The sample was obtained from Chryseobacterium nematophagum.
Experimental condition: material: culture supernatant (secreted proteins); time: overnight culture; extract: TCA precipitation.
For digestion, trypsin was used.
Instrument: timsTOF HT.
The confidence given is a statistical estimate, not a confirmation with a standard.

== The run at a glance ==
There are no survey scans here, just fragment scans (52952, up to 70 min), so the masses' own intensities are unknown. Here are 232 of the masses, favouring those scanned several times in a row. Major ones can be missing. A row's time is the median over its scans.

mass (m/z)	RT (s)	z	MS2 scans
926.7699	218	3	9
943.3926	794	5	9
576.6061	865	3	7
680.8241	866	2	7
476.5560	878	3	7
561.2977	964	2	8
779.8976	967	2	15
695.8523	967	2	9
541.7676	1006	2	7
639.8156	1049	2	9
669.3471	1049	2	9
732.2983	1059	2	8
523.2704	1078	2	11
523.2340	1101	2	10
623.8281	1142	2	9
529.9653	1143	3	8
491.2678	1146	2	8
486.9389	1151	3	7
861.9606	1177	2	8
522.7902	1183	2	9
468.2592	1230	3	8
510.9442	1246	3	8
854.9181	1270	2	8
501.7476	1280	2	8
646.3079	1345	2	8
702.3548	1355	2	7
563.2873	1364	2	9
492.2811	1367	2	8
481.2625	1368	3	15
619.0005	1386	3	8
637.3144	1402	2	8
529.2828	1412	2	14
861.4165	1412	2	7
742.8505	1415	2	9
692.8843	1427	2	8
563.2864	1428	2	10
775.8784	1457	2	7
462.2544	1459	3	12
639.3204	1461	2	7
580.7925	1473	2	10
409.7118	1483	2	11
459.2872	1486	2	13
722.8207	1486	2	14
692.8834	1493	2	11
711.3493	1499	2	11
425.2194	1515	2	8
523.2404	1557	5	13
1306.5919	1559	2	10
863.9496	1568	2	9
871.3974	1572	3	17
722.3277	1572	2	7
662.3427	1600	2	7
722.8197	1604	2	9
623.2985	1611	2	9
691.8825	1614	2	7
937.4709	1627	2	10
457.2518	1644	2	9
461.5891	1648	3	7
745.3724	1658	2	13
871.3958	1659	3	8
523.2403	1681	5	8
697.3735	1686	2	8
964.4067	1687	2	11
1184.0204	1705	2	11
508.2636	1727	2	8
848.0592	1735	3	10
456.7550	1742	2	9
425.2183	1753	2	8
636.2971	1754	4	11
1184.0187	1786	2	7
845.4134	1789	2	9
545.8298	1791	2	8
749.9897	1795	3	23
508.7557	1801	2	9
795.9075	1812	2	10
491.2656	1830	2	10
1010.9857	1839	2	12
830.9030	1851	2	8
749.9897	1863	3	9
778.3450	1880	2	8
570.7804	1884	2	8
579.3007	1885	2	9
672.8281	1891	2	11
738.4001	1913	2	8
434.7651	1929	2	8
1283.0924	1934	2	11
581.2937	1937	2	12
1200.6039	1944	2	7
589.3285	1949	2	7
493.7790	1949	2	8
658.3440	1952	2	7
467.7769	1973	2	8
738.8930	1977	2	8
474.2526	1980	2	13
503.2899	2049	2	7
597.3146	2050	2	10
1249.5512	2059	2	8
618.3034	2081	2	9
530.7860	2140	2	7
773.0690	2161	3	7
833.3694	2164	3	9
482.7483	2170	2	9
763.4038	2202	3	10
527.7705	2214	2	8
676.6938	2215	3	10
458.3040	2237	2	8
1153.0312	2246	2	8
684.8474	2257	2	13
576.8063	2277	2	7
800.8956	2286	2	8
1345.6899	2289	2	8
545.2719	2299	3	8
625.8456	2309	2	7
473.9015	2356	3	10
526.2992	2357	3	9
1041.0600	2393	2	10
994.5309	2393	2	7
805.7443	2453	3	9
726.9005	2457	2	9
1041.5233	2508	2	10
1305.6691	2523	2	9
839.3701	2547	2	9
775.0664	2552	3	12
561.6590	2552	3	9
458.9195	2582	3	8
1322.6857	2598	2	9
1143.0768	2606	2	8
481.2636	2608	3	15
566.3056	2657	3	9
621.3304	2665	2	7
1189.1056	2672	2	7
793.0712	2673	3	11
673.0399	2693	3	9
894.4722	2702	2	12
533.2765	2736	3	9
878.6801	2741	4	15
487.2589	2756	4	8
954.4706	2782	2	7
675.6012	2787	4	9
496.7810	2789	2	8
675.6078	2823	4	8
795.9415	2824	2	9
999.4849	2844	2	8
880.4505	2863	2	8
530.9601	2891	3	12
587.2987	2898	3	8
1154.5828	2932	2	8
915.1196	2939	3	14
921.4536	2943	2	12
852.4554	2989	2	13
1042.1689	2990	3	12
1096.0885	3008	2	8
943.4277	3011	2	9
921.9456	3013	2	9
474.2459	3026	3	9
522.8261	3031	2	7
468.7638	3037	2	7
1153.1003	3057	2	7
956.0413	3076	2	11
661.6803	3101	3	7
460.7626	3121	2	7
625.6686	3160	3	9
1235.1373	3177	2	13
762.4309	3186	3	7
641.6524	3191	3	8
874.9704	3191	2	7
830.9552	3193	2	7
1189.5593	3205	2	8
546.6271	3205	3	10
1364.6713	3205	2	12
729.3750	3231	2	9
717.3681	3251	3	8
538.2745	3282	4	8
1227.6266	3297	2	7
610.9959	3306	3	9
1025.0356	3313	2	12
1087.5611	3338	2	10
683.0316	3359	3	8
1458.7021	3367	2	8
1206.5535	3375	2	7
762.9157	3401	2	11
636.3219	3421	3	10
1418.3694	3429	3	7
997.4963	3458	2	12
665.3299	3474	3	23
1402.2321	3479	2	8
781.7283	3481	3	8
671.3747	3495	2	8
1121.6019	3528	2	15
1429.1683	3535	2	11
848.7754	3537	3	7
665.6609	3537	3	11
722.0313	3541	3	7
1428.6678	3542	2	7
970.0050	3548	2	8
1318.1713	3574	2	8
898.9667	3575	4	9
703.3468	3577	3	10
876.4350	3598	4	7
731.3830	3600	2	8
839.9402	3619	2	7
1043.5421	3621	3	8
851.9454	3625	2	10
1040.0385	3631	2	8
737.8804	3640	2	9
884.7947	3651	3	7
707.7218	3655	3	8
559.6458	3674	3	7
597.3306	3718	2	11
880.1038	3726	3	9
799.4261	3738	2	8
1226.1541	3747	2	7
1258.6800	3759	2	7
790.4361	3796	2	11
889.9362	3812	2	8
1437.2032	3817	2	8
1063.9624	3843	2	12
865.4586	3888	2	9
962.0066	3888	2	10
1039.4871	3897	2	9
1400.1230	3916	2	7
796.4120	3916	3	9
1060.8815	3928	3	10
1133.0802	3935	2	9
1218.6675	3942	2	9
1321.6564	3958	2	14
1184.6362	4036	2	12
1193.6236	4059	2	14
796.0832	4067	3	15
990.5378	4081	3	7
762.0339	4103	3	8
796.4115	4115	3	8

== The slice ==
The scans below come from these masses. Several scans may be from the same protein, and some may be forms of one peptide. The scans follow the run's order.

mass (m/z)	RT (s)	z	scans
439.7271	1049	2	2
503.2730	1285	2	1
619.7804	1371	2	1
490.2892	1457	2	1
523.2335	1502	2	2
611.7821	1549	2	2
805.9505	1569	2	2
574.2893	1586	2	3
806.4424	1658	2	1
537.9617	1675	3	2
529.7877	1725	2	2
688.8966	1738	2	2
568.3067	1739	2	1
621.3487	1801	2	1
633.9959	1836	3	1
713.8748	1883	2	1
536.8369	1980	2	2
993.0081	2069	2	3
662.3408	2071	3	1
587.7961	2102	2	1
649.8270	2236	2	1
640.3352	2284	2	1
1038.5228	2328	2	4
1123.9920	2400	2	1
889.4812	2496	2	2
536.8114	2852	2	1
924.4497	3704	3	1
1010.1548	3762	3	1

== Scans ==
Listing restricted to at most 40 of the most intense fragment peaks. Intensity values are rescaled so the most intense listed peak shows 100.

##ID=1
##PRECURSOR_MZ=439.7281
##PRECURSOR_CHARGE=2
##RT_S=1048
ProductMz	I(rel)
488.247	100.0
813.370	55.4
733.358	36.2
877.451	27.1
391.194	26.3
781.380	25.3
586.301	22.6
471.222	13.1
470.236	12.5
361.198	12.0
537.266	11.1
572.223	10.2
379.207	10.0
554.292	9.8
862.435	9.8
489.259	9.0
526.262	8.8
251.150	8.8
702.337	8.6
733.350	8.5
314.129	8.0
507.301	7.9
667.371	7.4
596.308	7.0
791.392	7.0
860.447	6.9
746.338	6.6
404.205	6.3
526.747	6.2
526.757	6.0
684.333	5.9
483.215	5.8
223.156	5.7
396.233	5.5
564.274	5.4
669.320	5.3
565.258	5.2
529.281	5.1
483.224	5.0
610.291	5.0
Candidates:
1. LYNPSER - fair
Protein: Phosphohistidine phosphatase (D1631_05130, A0A3M7TDL1), if the peptide is right
What each peak is: 391.194 (b3), 470.236 (b4-H2O), 471.222 (b4-NH3), 488.247 (b4)

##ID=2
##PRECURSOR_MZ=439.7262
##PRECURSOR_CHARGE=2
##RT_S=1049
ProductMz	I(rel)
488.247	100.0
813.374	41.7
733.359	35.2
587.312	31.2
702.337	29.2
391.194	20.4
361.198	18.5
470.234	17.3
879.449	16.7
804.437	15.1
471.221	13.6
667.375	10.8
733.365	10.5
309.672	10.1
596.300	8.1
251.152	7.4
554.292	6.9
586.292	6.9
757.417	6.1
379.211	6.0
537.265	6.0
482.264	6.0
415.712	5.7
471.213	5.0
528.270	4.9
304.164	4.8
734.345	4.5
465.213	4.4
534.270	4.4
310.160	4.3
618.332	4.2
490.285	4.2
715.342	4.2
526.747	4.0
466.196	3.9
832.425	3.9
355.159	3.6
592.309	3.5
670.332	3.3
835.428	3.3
Candidates:
1. LYNPSER - good
Protein: Phosphohistidine phosphatase (D1631_05130, A0A3M7TDL1)
What each peak is: 304.164 (y2), 391.194 (b3), 470.234 (b4-H2O), 471.221 (b4-NH3), 488.247 (b4)

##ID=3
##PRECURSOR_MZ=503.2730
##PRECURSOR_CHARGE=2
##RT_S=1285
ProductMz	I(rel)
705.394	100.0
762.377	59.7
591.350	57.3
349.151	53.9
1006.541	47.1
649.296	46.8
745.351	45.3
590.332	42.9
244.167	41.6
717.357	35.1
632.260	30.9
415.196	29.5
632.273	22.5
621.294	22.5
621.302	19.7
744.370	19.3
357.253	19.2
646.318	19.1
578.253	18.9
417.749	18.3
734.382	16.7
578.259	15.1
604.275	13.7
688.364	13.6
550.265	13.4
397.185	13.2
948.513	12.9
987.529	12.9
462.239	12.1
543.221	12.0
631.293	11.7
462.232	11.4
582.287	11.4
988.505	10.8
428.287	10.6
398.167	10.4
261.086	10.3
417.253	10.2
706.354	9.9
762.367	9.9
Candidates:
1. GDKNYALPK - firm
Protein: Uncharacterized protein (D1632_00015, A0A3M7LF57)
What each peak is: 244.167 (y2), 349.151 (internal NYA), 357.253 (y3), 397.185 (b4-H2O), 398.167 (b4-NH3), 415.196 (b4), 417.253 (y7²⁺), 428.287 (y4), 462.239 (internal NYAL), 550.265 (a5), 578.259 (b5), 591.350 (y5), 621.302 (a6), 631.293 (b6-H2O), 632.273 (b6-NH3), 649.296 (b6), 688.364 (y6-NH3), 705.394 (y6), 734.382 (a7), 744.370 (b7-H2O), 745.351 (b7-NH3), 762.377 (b7), 948.513 (y8)

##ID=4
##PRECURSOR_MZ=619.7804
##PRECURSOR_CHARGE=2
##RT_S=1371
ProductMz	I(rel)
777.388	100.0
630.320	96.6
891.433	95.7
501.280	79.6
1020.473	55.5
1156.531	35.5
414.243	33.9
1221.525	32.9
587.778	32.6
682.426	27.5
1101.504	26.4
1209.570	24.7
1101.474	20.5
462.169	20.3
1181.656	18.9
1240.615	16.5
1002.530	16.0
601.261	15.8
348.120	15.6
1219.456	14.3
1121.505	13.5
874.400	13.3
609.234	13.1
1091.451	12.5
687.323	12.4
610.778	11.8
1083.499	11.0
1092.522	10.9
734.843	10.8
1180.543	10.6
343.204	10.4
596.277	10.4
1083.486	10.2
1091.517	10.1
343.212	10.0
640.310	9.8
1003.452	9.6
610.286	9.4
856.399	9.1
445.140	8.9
Candidates:
1. M(ox)AENFESAPAR - firm
Protein: Uncharacterized protein (D1632_00015, A0A3M7LF57)
What each peak is: 343.212 (y3), 348.120 (b3), 414.243 (y4), 445.140 (b4-NH3), 462.169 (b4), 501.280 (y5), 587.778 (precursor-CH4SO²⁺), 609.234 (b5), 610.778 (precursor-H2O²⁺), 630.320 (y6), 777.388 (y7), 874.400 (y8-NH3), 891.433 (y8), 1003.452 (y9-NH3), 1020.473 (y9), 1091.517 (y10), 1092.522 (y10 13C)

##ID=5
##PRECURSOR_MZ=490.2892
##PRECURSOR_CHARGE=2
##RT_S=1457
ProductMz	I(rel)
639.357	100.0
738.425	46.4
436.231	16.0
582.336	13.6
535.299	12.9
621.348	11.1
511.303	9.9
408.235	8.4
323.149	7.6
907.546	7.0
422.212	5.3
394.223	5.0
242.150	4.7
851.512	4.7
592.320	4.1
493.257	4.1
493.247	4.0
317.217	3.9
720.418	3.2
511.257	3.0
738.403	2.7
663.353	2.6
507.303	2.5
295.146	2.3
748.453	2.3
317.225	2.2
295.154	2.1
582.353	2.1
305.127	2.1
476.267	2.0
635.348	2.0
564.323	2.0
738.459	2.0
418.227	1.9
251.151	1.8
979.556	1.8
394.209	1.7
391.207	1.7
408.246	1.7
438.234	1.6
Candidates:
1. AGLVGAGHLGK - firm
Protein: Gfo/Idh/MocA family oxidoreductase (D1632_12920, A0A3M7L8P5)
What each peak is: 242.150 (b3), 251.151 (internal HL), 317.217 (y3), 323.149 (internal GAGH), 408.235 (b10-H2O²⁺), 511.303 (y5), 582.336 (y6), 639.357 (y7), 663.353 (b8), 738.425 (y8), 851.512 (y9)

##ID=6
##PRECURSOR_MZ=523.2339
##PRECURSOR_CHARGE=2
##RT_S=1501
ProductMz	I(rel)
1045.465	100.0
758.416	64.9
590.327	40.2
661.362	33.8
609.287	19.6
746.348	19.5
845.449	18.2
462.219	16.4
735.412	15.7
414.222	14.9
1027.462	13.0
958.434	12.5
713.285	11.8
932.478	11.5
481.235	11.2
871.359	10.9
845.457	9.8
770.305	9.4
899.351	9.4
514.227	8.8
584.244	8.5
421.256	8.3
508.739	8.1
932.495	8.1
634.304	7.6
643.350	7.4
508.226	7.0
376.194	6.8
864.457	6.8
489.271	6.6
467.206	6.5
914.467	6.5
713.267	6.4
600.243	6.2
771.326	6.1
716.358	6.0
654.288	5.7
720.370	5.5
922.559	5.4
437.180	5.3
Candidates: no reliable match
Several fragments fit a peptide of similar m/z: LSSPATLNSR, charge 2, m/z 523.28; its peaks: 376.194 (y3), 590.327 (y5), 661.362 (y6), 758.416 (y7), 845.449 (y8), 932.478 (y9)

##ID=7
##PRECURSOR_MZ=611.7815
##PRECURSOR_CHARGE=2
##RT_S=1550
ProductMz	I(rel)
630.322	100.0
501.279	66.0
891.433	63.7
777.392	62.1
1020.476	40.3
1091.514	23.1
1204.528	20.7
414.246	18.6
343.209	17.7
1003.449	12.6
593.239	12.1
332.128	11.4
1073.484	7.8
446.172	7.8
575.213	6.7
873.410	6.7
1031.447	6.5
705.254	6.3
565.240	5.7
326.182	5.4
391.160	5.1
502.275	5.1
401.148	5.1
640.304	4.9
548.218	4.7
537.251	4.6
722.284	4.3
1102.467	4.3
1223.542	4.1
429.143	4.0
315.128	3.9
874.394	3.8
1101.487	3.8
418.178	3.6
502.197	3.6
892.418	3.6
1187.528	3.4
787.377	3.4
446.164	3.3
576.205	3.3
Relative to scan 4, the neutral mass is about 16.00 Da lighter. Shared peaks include scan 4's y3, y4, y5, y6, y7, y8, y9 and y10. Shifted by that mass: scan 4's b3 to 332.128, b4 to 446.172, b5 to 593.239.
Candidates:
1. MAENFESAPAR - firm
Protein: Uncharacterized protein (D1632_00015, A0A3M7LF57)
What each peak is: 315.128 (internal AEN), 326.182 (y3-NH3), 332.128 (b3), 343.209 (y3), 391.160 (internal ENF), 414.246 (y4), 418.178 (a4), 429.143 (b4-NH3), 446.172 (b4), 501.279 (y5), 537.251 (y10-H2O²⁺), 593.239 (b5), 630.322 (y6), 705.254 (b6-NH3), 722.284 (b6), 777.392 (y7), 891.433 (y8), 1003.449 (y9-NH3), 1020.476 (y9), 1091.514 (y10)

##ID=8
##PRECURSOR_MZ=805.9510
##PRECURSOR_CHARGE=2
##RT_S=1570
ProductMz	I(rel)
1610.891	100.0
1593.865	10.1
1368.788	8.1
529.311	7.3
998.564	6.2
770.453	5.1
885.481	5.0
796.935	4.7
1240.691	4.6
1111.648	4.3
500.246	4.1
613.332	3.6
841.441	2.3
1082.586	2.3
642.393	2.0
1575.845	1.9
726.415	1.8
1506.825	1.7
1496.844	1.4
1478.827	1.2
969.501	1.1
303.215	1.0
Candidates:
1. NQKEIIDQIPEKR - firm
Protein: Uncharacterized protein (D1632_00015, A0A3M7LF57)
What each peak is: 303.215 (y2), 500.246 (b4), 529.311 (y4), 613.332 (b5), 642.393 (y5), 726.415 (b6), 770.453 (y6), 796.935 (precursor-H2O²⁺), 841.441 (b7), 885.481 (y7), 969.501 (b8), 998.564 (y8), 1082.586 (b9), 1111.648 (y9), 1240.691 (y10), 1368.788 (y11), 1478.827 (y12-H2O), 1496.844 (y12), 1610.891 (precursor)

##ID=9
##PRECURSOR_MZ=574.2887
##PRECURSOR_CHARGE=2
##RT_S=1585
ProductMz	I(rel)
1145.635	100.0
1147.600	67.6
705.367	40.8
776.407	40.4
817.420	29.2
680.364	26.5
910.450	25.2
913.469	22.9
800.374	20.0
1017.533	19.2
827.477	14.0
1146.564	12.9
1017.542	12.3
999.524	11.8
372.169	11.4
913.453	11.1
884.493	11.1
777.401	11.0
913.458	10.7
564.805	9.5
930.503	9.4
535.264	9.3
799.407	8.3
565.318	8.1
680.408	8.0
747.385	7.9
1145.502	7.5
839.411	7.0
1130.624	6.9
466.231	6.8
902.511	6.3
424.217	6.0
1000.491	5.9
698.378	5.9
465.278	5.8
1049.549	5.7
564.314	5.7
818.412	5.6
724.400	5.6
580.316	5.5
Candidates:
1. AYHAGISSWR - good
Protein: N-acetylmuramoyl-L-alanine amidase (D1632_14775, A0A3M7L9E0)
What each peak is: 372.169 (b3), 535.264 (y4), 705.367 (y6), 776.407 (y7), 913.469 (y8)

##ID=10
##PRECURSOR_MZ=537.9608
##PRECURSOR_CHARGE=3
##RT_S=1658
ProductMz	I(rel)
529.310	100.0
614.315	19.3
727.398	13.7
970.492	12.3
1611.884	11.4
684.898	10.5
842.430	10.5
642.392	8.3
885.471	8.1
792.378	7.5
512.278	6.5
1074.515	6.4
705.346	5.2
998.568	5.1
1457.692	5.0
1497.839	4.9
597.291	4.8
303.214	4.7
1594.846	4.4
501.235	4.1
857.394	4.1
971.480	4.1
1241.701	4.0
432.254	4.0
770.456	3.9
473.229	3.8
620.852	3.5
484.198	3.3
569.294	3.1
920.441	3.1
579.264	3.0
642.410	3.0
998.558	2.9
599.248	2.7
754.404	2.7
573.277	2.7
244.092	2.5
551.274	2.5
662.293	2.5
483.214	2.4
Against scan 8, this peptide measures about 0.97 Da heavier. Shared peaks include scan 8's y2, y4, y5, y6, y7 and y8. Shifted by that mass: scan 8's b5 to 614.315, b6 to 727.398, b7 to 842.430, b8 to 970.492, y12 to 1497.839.
Candidates:
1. NQ(deam)KEIIDQIPEKR - fair
2. N(deam)QKEIIDQIPEKR - speculative
Protein: Uncharacterized protein (D1632_00015, A0A3M7LF57)
What each peak is for the first candidate: 244.092 (b2), 303.214 (y2), 432.254 (y3), 483.214 (b4-H2O), 484.198 (b4-NH3), 501.235 (b4), 512.278 (y4-NH3), 529.310 (y4), 597.291 (b5-NH3), 614.315 (b5), 620.852 (y10²⁺), 642.392 (y5), 684.898 (y11²⁺), 727.398 (b6), 770.456 (y6), 842.430 (b7), 885.471 (y7), 970.492 (b8), 998.558 (y8), 1497.839 (y12)

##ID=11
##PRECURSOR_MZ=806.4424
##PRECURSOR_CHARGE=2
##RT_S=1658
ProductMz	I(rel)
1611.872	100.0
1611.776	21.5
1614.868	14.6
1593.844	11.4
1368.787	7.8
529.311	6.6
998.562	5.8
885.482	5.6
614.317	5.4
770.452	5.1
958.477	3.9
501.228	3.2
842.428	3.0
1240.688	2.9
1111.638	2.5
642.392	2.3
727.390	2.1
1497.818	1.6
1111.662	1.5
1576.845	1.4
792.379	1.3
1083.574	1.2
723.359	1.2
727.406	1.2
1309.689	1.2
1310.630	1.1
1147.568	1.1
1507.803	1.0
Against scan 8, this peptide measures about 0.98 Da heavier. The peaks in common include scan 8's y4, y5, y6, y7, y8, y9, y10 and y11. Moved by the same mass: scan 8's b4 to 501.228, b5 to 614.317, b6 to 727.406, b7 to 842.428, b9 to 1083.574.
Candidates:
1. NQ(deam)KEIIDQIPEKR - fair
2. N(deam)QKEIIDQIPEKR - speculative
Protein: Uncharacterized protein (D1632_00015, A0A3M7LF57)
What each peak is for the first candidate: 501.228 (b4), 529.311 (y4), 614.317 (b5), 642.392 (y5), 727.406 (b6), 770.452 (y6), 842.428 (b7), 885.482 (y7), 998.562 (y8), 1083.574 (b9), 1111.638 (y9), 1240.688 (y10), 1309.689 (b11), 1368.787 (y11), 1497.818 (y12), 1611.872 (precursor)

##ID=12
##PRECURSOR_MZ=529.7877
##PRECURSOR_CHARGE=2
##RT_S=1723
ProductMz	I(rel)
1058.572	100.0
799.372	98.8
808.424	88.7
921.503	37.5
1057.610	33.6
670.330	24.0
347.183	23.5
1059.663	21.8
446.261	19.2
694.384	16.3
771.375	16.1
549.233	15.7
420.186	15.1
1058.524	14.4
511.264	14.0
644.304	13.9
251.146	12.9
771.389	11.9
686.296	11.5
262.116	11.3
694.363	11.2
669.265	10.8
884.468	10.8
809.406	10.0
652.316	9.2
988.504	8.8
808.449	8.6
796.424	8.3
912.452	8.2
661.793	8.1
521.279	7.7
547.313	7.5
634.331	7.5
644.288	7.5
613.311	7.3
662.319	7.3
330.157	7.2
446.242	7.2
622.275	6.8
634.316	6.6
Candidates:
1. HINFTGEIK - firm
Protein: Uncharacterized protein (D1632_17755, A0A3M7L9B2)
What each peak is: 251.146 (b2), 347.183 (b3-H2O), 420.186 (internal NFTG), 446.261 (y4), 521.279 (precursor-NH3²⁺), 547.313 (y5), 613.311 (b5), 652.316 (b6-H2O), 670.330 (b6), 694.384 (y6), 771.375 (a7), 799.372 (b7), 808.424 (y7), 884.468 (a8), 912.452 (b8), 921.503 (y8)

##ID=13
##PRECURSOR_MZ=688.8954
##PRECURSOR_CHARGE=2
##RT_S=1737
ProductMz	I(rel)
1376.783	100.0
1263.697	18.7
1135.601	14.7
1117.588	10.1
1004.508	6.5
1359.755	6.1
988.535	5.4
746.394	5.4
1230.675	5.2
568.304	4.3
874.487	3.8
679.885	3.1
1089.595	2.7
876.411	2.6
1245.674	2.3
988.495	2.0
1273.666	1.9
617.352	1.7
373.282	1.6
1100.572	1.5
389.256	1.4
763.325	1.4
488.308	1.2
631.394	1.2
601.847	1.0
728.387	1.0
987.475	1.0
Candidates:
1. IKFNKEEDLIK - firm
Protein: Uncharacterized protein (D1632_00015, A0A3M7LF57)
What each peak is: 373.282 (y3), 389.256 (b3), 488.308 (y4), 568.304 (y9²⁺), 617.352 (y5), 631.394 (b5), 679.885 (precursor-H2O²⁺), 728.387 (y6-H2O), 746.394 (y6), 874.487 (y7), 987.475 (b8-NH3), 988.535 (y8), 1004.508 (b8), 1089.595 (a9), 1100.572 (b9-NH3), 1117.588 (b9), 1135.601 (y9), 1230.675 (b10), 1263.697 (y10), 1376.783 (precursor)

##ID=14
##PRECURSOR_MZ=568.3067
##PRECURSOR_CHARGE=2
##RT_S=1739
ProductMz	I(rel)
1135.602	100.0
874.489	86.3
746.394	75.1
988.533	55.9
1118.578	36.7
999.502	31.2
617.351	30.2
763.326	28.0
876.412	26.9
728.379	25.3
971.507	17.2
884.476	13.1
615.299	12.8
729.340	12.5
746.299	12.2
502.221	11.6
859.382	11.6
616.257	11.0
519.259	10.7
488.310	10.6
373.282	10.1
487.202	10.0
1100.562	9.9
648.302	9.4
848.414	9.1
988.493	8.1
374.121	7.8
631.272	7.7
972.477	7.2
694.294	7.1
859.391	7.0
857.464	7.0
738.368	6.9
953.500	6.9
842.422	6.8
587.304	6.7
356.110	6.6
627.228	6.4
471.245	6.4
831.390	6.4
Relative to scan 13, this peptide measures about 241.18 Da lighter. The peaks in common include scan 13's y3, y4, y5, y6, y7 and y8. Shifted by that mass: that scan's b8 to 763.326 (b6 here), b9 to 876.412 (b7 here).
Candidates:
1. FNKEEDLIK - firm
Protein: Uncharacterized protein (D1632_00015, A0A3M7LF57)
What each peak is: 356.110 (internal EED-H2O), 373.282 (y3), 374.121 (internal EED), 471.245 (internal EDLI), 487.202 (internal EEDL), 488.310 (y4), 519.259 (b4), 617.351 (y5), 631.272 (b5-NH3), 648.302 (b5), 728.379 (y6-H2O), 746.299 (b6-NH3), 746.394 (y6), 763.326 (b6), 848.414 (a7), 857.464 (y7-NH3), 859.382 (b7-NH3), 874.489 (y7), 876.412 (b7), 971.507 (y8-NH3), 972.477 (b8-NH3), 988.533 (y8), 1135.602 (precursor)

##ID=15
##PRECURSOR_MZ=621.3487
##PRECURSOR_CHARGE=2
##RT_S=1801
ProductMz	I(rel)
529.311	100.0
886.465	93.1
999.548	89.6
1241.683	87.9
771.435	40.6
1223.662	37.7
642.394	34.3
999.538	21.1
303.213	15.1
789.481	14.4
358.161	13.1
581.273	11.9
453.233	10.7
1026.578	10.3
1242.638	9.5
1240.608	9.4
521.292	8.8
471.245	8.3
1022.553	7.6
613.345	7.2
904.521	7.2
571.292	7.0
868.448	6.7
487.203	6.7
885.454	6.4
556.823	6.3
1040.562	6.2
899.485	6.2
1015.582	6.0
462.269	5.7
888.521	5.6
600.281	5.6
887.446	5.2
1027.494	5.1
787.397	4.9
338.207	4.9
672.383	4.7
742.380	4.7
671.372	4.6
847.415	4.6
Against scan 8, the neutral mass is about 369.20 Da lighter. Recurring here: that scan's y2, y4 and y5. Moved by the same mass: that scan's b8 to 600.281 (b5 here).
Candidates:
1. EIIDQ(deam)IPEKR - firm
Protein: Uncharacterized protein (D1632_00015, A0A3M7LF57)
What each peak is: 303.213 (y2), 338.207 (b3-H2O), 358.161 (internal IDQ(deam)), 453.233 (b4-H2O), 471.245 (b4), 529.311 (y4), 556.823 (y9²⁺), 600.281 (b5), 642.394 (y5), 771.435 (y6), 868.448 (y7-H2O), 886.465 (y7), 999.548 (y8)

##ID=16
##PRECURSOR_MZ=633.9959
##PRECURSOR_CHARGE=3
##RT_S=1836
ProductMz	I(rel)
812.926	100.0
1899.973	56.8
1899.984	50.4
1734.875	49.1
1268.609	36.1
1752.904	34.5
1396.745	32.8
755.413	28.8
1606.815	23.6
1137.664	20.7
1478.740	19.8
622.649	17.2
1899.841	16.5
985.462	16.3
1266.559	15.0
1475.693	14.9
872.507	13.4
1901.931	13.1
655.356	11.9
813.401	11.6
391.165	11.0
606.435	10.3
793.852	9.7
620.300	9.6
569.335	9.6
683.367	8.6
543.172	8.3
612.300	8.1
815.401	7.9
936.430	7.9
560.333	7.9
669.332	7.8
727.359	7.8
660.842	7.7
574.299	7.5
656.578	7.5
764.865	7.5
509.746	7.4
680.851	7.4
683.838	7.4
Candidates:
1. FQDLSGDHKFTHNLIK - good
Protein: Uncharacterized protein (D1632_17755, A0A3M7L9B2)
What each peak is: 391.165 (b3), 560.333 (y9-H2O²⁺), 569.335 (y9²⁺), 655.356 (y11²⁺), 755.413 (y13²⁺), 812.926 (y14²⁺), 872.507 (y7), 1137.664 (y9), 1396.745 (y12), 1752.904 (y15), 1899.984 (precursor)

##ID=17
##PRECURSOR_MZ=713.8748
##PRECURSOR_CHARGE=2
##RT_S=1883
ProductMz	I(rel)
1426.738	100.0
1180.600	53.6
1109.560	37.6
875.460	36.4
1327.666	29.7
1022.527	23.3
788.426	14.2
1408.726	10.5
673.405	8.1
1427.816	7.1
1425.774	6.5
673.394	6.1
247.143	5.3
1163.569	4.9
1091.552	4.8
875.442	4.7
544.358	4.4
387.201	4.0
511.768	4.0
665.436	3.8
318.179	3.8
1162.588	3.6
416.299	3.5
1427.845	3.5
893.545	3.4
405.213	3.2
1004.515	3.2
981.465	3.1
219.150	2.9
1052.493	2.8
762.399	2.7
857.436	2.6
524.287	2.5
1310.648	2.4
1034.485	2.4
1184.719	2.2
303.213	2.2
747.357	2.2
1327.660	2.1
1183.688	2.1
Candidates:
1. VFASFSDEQIRK - firm
Protein: N-acetylmuramoyl-L-alanine amidase (D1632_14775, A0A3M7L9E0)
What each peak is: 219.150 (a2), 247.143 (b2), 303.213 (y2), 318.179 (b3), 387.201 (b4-H2O), 405.213 (b4), 416.299 (y3), 511.768 (y8²⁺), 544.358 (y4), 673.394 (y5), 788.426 (y6), 875.460 (y7), 1004.515 (y8-H2O), 1022.527 (y8), 1091.552 (y9-H2O), 1109.560 (y9), 1162.588 (y10-H2O), 1163.569 (y10-NH3), 1180.600 (y10), 1310.648 (y11-NH3), 1327.666 (y11), 1426.738 (precursor)

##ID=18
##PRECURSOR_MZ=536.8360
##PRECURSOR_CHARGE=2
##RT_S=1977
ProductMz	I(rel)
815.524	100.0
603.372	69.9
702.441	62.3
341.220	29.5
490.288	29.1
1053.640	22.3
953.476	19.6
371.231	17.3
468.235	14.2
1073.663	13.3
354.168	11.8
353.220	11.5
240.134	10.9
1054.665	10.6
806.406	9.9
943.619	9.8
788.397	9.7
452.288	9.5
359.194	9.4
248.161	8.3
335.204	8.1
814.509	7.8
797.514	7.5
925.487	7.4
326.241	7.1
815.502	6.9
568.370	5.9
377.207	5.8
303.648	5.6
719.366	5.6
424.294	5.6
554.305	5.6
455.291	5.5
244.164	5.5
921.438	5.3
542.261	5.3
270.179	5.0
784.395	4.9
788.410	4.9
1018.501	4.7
Candidates:
1. EKLVLLETK - firm
Protein: Uncharacterized protein (D1632_00015, A0A3M7LF57)
What each peak is: 240.134 (b2-H2O), 248.161 (y2), 353.220 (b3-H2O), 359.194 (y3-H2O), 371.231 (b3), 377.207 (y3), 452.288 (b4-H2O), 455.291 (internal VLLE), 490.288 (y4), 603.372 (y5), 702.441 (y6), 797.514 (y7-H2O), 815.524 (y7), 943.619 (y8)

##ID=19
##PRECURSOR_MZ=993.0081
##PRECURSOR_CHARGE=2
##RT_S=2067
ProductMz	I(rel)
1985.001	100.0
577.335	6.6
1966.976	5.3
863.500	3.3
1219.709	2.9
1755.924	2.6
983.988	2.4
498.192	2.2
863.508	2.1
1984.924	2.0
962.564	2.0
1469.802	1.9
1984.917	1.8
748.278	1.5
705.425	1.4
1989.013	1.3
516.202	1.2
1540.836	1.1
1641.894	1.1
Candidates:
1. NDNTASYGSIVSAKPIGYK - firm
Protein: N-acetylmuramoyl-L-alanine amidase (D1632_14775, A0A3M7L9E0)
What each peak is: 498.192 (b5-H2O), 516.202 (b5), 577.335 (y5), 705.425 (y6), 748.278 (b7-H2O), 863.500 (y8), 962.564 (y9), 983.988 (precursor-H2O²⁺), 1219.709 (y12), 1469.802 (y14), 1540.836 (y15), 1641.894 (y16), 1755.924 (y17), 1985.001 (precursor)

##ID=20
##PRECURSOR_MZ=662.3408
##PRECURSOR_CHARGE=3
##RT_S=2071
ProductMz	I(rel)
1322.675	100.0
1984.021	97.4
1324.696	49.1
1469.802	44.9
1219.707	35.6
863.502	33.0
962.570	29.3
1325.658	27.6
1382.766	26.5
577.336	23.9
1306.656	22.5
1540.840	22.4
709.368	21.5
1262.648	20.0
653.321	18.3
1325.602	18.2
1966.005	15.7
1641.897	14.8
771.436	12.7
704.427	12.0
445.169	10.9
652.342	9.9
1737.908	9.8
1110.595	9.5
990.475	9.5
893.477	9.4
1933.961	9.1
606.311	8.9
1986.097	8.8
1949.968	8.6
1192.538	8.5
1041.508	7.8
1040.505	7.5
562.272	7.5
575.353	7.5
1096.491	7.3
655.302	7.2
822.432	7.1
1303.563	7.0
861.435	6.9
Same neutral mass as scan 19, at another charge and at about the same time. The peaks in common include scan 19's y5, y8, y9, y12, y14, y15 and y16.
Candidates:
1. NDNTASYGSIVSAKPIGYK - good
Protein: N-acetylmuramoyl-L-alanine amidase (D1632_14775, A0A3M7L9E0)
What each peak is: 445.169 (b4), 577.336 (y5), 863.502 (y8), 962.570 (y9), 1219.707 (y12), 1382.766 (y13), 1469.802 (y14), 1540.840 (y15), 1641.897 (y16), 1737.908 (y17-H2O)

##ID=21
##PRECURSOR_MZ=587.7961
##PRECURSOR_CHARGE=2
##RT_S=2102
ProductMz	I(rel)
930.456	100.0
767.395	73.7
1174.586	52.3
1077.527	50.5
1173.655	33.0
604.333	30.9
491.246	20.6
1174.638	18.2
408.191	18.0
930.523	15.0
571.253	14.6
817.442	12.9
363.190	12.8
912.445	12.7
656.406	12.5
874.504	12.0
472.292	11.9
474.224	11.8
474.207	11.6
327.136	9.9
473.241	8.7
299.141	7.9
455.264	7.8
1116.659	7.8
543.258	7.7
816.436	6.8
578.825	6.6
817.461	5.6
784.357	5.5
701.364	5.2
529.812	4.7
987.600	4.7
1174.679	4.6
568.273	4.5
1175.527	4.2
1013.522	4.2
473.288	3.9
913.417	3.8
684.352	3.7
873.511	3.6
Candidates:
1. PFYYIQTDK - firm
Protein: Uncharacterized protein (D1632_00015, A0A3M7LF57)
What each peak is: 299.141 (internal YY-CO), 327.136 (internal YY), 363.190 (y3), 408.191 (b3), 473.241 (y4-H2O), 474.224 (y4-NH3), 491.246 (y4), 543.258 (a4), 568.273 (internal YYIQ), 571.253 (b4), 604.333 (y5), 684.352 (b5), 767.395 (y6), 912.445 (y7-H2O), 913.417 (y7-NH3), 930.456 (y7), 1077.527 (y8), 1174.586 (precursor)

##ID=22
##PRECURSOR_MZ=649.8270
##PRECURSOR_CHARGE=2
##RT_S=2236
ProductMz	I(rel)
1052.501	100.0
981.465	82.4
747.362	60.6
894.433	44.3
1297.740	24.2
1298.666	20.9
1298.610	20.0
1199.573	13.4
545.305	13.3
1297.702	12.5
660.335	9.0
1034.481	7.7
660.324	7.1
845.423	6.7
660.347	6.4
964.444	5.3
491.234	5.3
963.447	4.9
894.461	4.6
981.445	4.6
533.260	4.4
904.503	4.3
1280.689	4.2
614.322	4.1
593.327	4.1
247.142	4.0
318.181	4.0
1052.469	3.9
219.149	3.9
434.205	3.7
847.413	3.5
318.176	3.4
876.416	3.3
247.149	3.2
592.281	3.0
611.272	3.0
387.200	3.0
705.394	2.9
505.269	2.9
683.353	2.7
Against scan 17, the neutral mass is about 128.10 Da lighter. Recurring here: scan 17's b2 and b3. Shifted by that mass: scan 17's y5 to 545.305 (y4 here), y6 to 660.335 (y5 here), y7 to 747.362 (y6 here), y8 to 894.433 (y7 here), y9 to 981.465 (y8 here).
Candidates:
1. VFASFSDEQIR - firm
Protein: N-acetylmuramoyl-L-alanine amidase (D1632_14775, A0A3M7L9E0)
What each peak is: 219.149 (a2), 247.142 (b2), 318.181 (b3), 387.200 (b4-H2O), 491.234 (y8²⁺), 545.305 (y4), 660.335 (y5), 747.362 (y6), 876.416 (y7-H2O), 894.433 (y7), 963.447 (y8-H2O), 964.444 (y8-NH3), 981.465 (y8), 1034.481 (y9-H2O), 1052.501 (y9), 1199.573 (y10)

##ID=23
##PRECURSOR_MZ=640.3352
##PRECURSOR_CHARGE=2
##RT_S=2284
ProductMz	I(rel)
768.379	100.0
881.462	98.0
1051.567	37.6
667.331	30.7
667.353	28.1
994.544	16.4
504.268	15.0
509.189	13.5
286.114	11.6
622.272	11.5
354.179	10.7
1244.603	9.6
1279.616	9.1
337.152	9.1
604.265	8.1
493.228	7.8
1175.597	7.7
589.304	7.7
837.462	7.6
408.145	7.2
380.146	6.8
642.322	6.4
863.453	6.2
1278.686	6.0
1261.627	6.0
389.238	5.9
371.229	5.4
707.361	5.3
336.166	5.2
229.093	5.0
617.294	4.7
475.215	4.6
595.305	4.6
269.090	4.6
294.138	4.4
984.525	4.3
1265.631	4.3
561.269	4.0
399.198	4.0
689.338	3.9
Candidates:
1. NNGLLTYDEIK - firm
Protein: Uncharacterized protein (D1632_00015, A0A3M7LF57)
What each peak is: 229.093 (b2), 269.090 (b3-NH3), 286.114 (b3), 371.229 (y3-H2O), 380.146 (internal TYD), 389.238 (y3), 399.198 (b4), 493.228 (internal LTYD), 504.268 (y4), 509.189 (internal TYDE), 667.331 (y5), 768.379 (y6), 863.453 (y7-H2O), 881.462 (y7), 994.544 (y8), 1051.567 (y9)

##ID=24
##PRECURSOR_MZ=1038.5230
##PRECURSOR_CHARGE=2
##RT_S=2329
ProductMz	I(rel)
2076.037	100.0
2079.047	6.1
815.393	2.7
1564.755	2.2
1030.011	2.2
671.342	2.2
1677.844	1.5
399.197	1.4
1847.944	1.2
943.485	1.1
Relative to scan 23, this peptide measures about 796.38 Da heavier. Recurring here: that scan's b4. Shifted by that mass: that scan's y6 to 1564.755 (y13 here), y7 to 1677.844 (y14 here), y9 to 1847.944 (y16 here).
Candidates:
1. NNGLLTYDEIKGSPYYTK - good
Protein: Uncharacterized protein (D1632_00015, A0A3M7LF57)
What each peak is: 399.197 (b4), 671.342 (y5), 815.393 (y7), 943.485 (y8), 1030.011 (precursor-NH3²⁺), 1564.755 (y13), 1677.844 (y14), 1847.944 (y16), 2076.037 (precursor)

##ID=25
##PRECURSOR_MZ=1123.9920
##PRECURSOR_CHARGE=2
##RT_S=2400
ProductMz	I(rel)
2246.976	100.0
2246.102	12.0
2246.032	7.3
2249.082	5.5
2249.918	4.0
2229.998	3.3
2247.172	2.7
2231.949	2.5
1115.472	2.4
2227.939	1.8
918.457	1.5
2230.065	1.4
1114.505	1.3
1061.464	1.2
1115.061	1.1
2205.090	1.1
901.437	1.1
Candidates:
1. WNFAHESWQC(cam)PASENDLR - tentative
Protein: Activator of HSP90 ATPase (D1632_12810, A0A3M7LAP4), if the peptide is right
What each peak is: 901.437 (y8), 1061.464 (y9), 1115.472 (precursor-NH3²⁺), 2246.976 (precursor)

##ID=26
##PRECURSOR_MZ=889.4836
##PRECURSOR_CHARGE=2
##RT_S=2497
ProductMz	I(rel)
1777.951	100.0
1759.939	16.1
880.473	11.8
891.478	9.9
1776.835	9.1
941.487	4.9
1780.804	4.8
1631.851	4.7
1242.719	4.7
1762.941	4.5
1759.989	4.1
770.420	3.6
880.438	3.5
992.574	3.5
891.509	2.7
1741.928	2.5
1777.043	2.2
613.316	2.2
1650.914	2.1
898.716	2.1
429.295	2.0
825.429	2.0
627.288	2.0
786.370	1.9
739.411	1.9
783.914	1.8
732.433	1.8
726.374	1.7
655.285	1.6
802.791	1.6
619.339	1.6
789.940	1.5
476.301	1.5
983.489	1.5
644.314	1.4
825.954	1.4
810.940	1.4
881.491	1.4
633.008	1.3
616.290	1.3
Candidates:
1. EATFSHILFLNTKEK - good
Protein: Uncharacterized protein (D1632_00015, A0A3M7LF57)
What each peak is: 619.339 (y5), 655.285 (b6-H2O), 732.433 (y6), 786.370 (b7), 880.473 (precursor-H2O²⁺), 992.574 (y8), 1242.719 (y10), 1631.851 (b14), 1777.951 (precursor)

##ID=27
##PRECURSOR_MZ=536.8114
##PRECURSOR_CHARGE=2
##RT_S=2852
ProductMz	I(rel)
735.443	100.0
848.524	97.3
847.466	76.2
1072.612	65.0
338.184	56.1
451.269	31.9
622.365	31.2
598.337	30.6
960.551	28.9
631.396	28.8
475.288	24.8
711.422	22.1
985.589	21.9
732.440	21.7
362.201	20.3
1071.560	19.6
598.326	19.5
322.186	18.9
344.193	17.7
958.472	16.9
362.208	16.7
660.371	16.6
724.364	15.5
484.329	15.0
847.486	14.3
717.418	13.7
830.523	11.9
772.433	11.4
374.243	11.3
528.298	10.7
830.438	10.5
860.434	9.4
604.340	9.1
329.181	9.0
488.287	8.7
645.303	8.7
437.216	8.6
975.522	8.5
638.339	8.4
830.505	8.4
Candidates:
1. SHILFLNTK - firm
Protein: Uncharacterized protein (D1632_00015, A0A3M7LF57)
What each peak is: 329.181 (internal LNT), 338.184 (b3), 344.193 (y3-H2O), 362.201 (y3), 374.243 (internal ILF), 451.269 (b4), 475.288 (y4), 488.287 (internal LFLN), 528.298 (precursor-NH3²⁺), 598.337 (b5), 604.340 (y5-H2O), 622.365 (y5), 711.422 (b6), 735.443 (y6), 848.524 (y7), 985.589 (y8), 1072.612 (precursor)

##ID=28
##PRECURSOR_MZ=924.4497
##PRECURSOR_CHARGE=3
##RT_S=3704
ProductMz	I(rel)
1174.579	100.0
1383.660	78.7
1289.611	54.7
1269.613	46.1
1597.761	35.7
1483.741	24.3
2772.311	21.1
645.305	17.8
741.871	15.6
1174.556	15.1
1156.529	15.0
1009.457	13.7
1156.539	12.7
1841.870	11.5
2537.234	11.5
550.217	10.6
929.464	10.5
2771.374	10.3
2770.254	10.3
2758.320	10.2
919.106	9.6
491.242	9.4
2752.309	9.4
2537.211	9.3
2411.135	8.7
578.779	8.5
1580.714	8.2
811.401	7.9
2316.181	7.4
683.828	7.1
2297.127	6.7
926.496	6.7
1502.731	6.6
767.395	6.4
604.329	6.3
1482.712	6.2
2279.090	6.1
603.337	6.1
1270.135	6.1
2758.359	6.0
Compared with scan 21, this peptide measures about 1596.75 Da heavier. Shared peaks include that scan's y4, y5 and y6.
Candidates:
1. SFAEDKPAYFLNVDPFYYIQTDK - firm
Protein: Uncharacterized protein (D1632_00015, A0A3M7LF57)
What each peak is: 491.242 (y4), 550.217 (b5), 578.779 (b10²⁺), 604.329 (y5), 645.305 (y10²⁺), 683.828 (b12-NH3²⁺), 741.871 (b13²⁺), 767.395 (y6), 1009.457 (b9), 1156.529 (b10), 1174.579 (y9), 1269.613 (b11), 1289.611 (y10), 1383.660 (b12), 1482.712 (b13), 1502.731 (y12), 1580.714 (b14-NH3), 1597.761 (b14), 1841.870 (b16), 2537.234 (y21)

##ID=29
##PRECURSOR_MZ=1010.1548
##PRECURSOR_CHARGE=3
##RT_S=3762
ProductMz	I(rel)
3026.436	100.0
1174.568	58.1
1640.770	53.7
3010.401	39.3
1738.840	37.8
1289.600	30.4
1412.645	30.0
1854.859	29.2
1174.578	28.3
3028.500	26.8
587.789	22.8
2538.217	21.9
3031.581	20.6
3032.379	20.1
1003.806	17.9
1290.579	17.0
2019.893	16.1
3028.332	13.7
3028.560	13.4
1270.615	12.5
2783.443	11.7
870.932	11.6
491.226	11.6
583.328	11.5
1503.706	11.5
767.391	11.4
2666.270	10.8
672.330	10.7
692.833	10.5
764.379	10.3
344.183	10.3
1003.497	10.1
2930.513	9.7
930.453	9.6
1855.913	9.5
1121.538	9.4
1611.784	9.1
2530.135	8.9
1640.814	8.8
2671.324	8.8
Compared with scan 28, the neutral mass is about 257.12 Da heavier. Recurring here: scan 28's y6, y9 and y10. Shifted by that mass: that scan's b12 to 1640.770 (b15 here), b14 to 1854.859 (b17 here).
Candidates:
1. AANSFAEDKPAYFLN(deam)VDPFYYIQTDK - good
Protein: Uncharacterized protein (D1632_00015, A0A3M7LF57)
What each peak is: 491.226 (b5), 587.789 (y9²⁺), 767.391 (y6), 930.453 (y7), 1174.578 (y9), 1289.600 (y10), 1412.645 (b13), 1503.706 (y12), 1640.770 (b15), 1854.859 (b17), 2538.217 (b22), 2666.270 (b23)

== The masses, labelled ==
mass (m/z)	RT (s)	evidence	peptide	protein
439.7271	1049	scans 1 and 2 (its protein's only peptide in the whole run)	LYNPSER	Phosphohistidine phosphatase (A0A3M7TDL1) (rests on one peptide)
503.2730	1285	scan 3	GDKNYALPK	Uncharacterized protein (A0A3M7LF57)
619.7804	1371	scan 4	M(ox)AENFESAPAR	Uncharacterized protein (A0A3M7LF57)
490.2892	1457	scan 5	AGLVGAGHLGK	Gfo/Idh/MocA family oxidoreductase (A0A3M7L8P5)
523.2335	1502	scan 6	unknown	-
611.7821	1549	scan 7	MAENFESAPAR	Uncharacterized protein (A0A3M7LF57)
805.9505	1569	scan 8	NQKEIIDQIPEKR	Uncharacterized protein (A0A3M7LF57)
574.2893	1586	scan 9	AYHAGISSWR	N-acetylmuramoyl-L-alanine amidase (A0A3M7L9E0)
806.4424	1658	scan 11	NQ(deam)KEIIDQIPEKR (site uncertain)	Uncharacterized protein (A0A3M7LF57)
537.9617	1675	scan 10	NQ(deam)KEIIDQIPEKR (site uncertain)	Uncharacterized protein (A0A3M7LF57)
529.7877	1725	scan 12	HINFTGEIK	Uncharacterized protein (A0A3M7L9B2)
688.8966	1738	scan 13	IKFNKEEDLIK	Uncharacterized protein (A0A3M7LF57)
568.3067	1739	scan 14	FNKEEDLIK	Uncharacterized protein (A0A3M7LF57)
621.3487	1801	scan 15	EIIDQ(deam)IPEKR	Uncharacterized protein (A0A3M7LF57)
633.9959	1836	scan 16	FQDLSGDHKFTHNLIK	Uncharacterized protein (A0A3M7L9B2)
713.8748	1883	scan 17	VFASFSDEQIRK	N-acetylmuramoyl-L-alanine amidase (A0A3M7L9E0)
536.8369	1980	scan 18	EKLVLLETK	Uncharacterized protein (A0A3M7LF57)
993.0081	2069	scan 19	NDNTASYGSIVSAKPIGYK	N-acetylmuramoyl-L-alanine amidase (A0A3M7L9E0)
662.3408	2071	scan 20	NDNTASYGSIVSAKPIGYK	N-acetylmuramoyl-L-alanine amidase (A0A3M7L9E0)
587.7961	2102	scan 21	PFYYIQTDK	Uncharacterized protein (A0A3M7LF57)
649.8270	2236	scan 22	VFASFSDEQIR	N-acetylmuramoyl-L-alanine amidase (A0A3M7L9E0)
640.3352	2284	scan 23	NNGLLTYDEIK	Uncharacterized protein (A0A3M7LF57)
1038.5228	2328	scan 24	NNGLLTYDEIKGSPYYTK	Uncharacterized protein (A0A3M7LF57)
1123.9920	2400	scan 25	WNFAHESWQC(cam)PASENDLR (uncertain)	Activator of HSP90 ATPase (A0A3M7LAP4), if the peptide is right
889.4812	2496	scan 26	EATFSHILFLNTKEK	Uncharacterized protein (A0A3M7LF57)
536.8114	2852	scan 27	SHILFLNTK	Uncharacterized protein (A0A3M7LF57)
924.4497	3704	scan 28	SFAEDKPAYFLNVDPFYYIQTDK	Uncharacterized protein (A0A3M7LF57)
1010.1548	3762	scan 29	AANSFAEDKPAYFLN(deam)VDPFYYIQTDK	Uncharacterized protein (A0A3M7LF57)

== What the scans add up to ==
- Scans 3, 4, 7, 8, 10, 11, 13, 14, 15, 18, 21, 23, 24, 26, 27, 28 and 29: 14 peptides of Uncharacterized protein (D1632_00015, A0A3M7LF57). These scans cover residues 47-64, 71-81, 94-124, 155-180, 188-200 and 212-222 of its 230 residues.
- Scans 9, 17, 19, 20 and 22: 4 peptides of N-acetylmuramoyl-L-alanine amidase (D1632_14775, A0A3M7L9E0). These scans cover residues 72-90, 153-162 and 190-201 of its 341 residues.
- Scans 12 and 16: 2 peptides of Uncharacterized protein (D1632_17755, A0A3M7L9B2). These scans cover residues 58-73 and 114-122 of its 170 residues.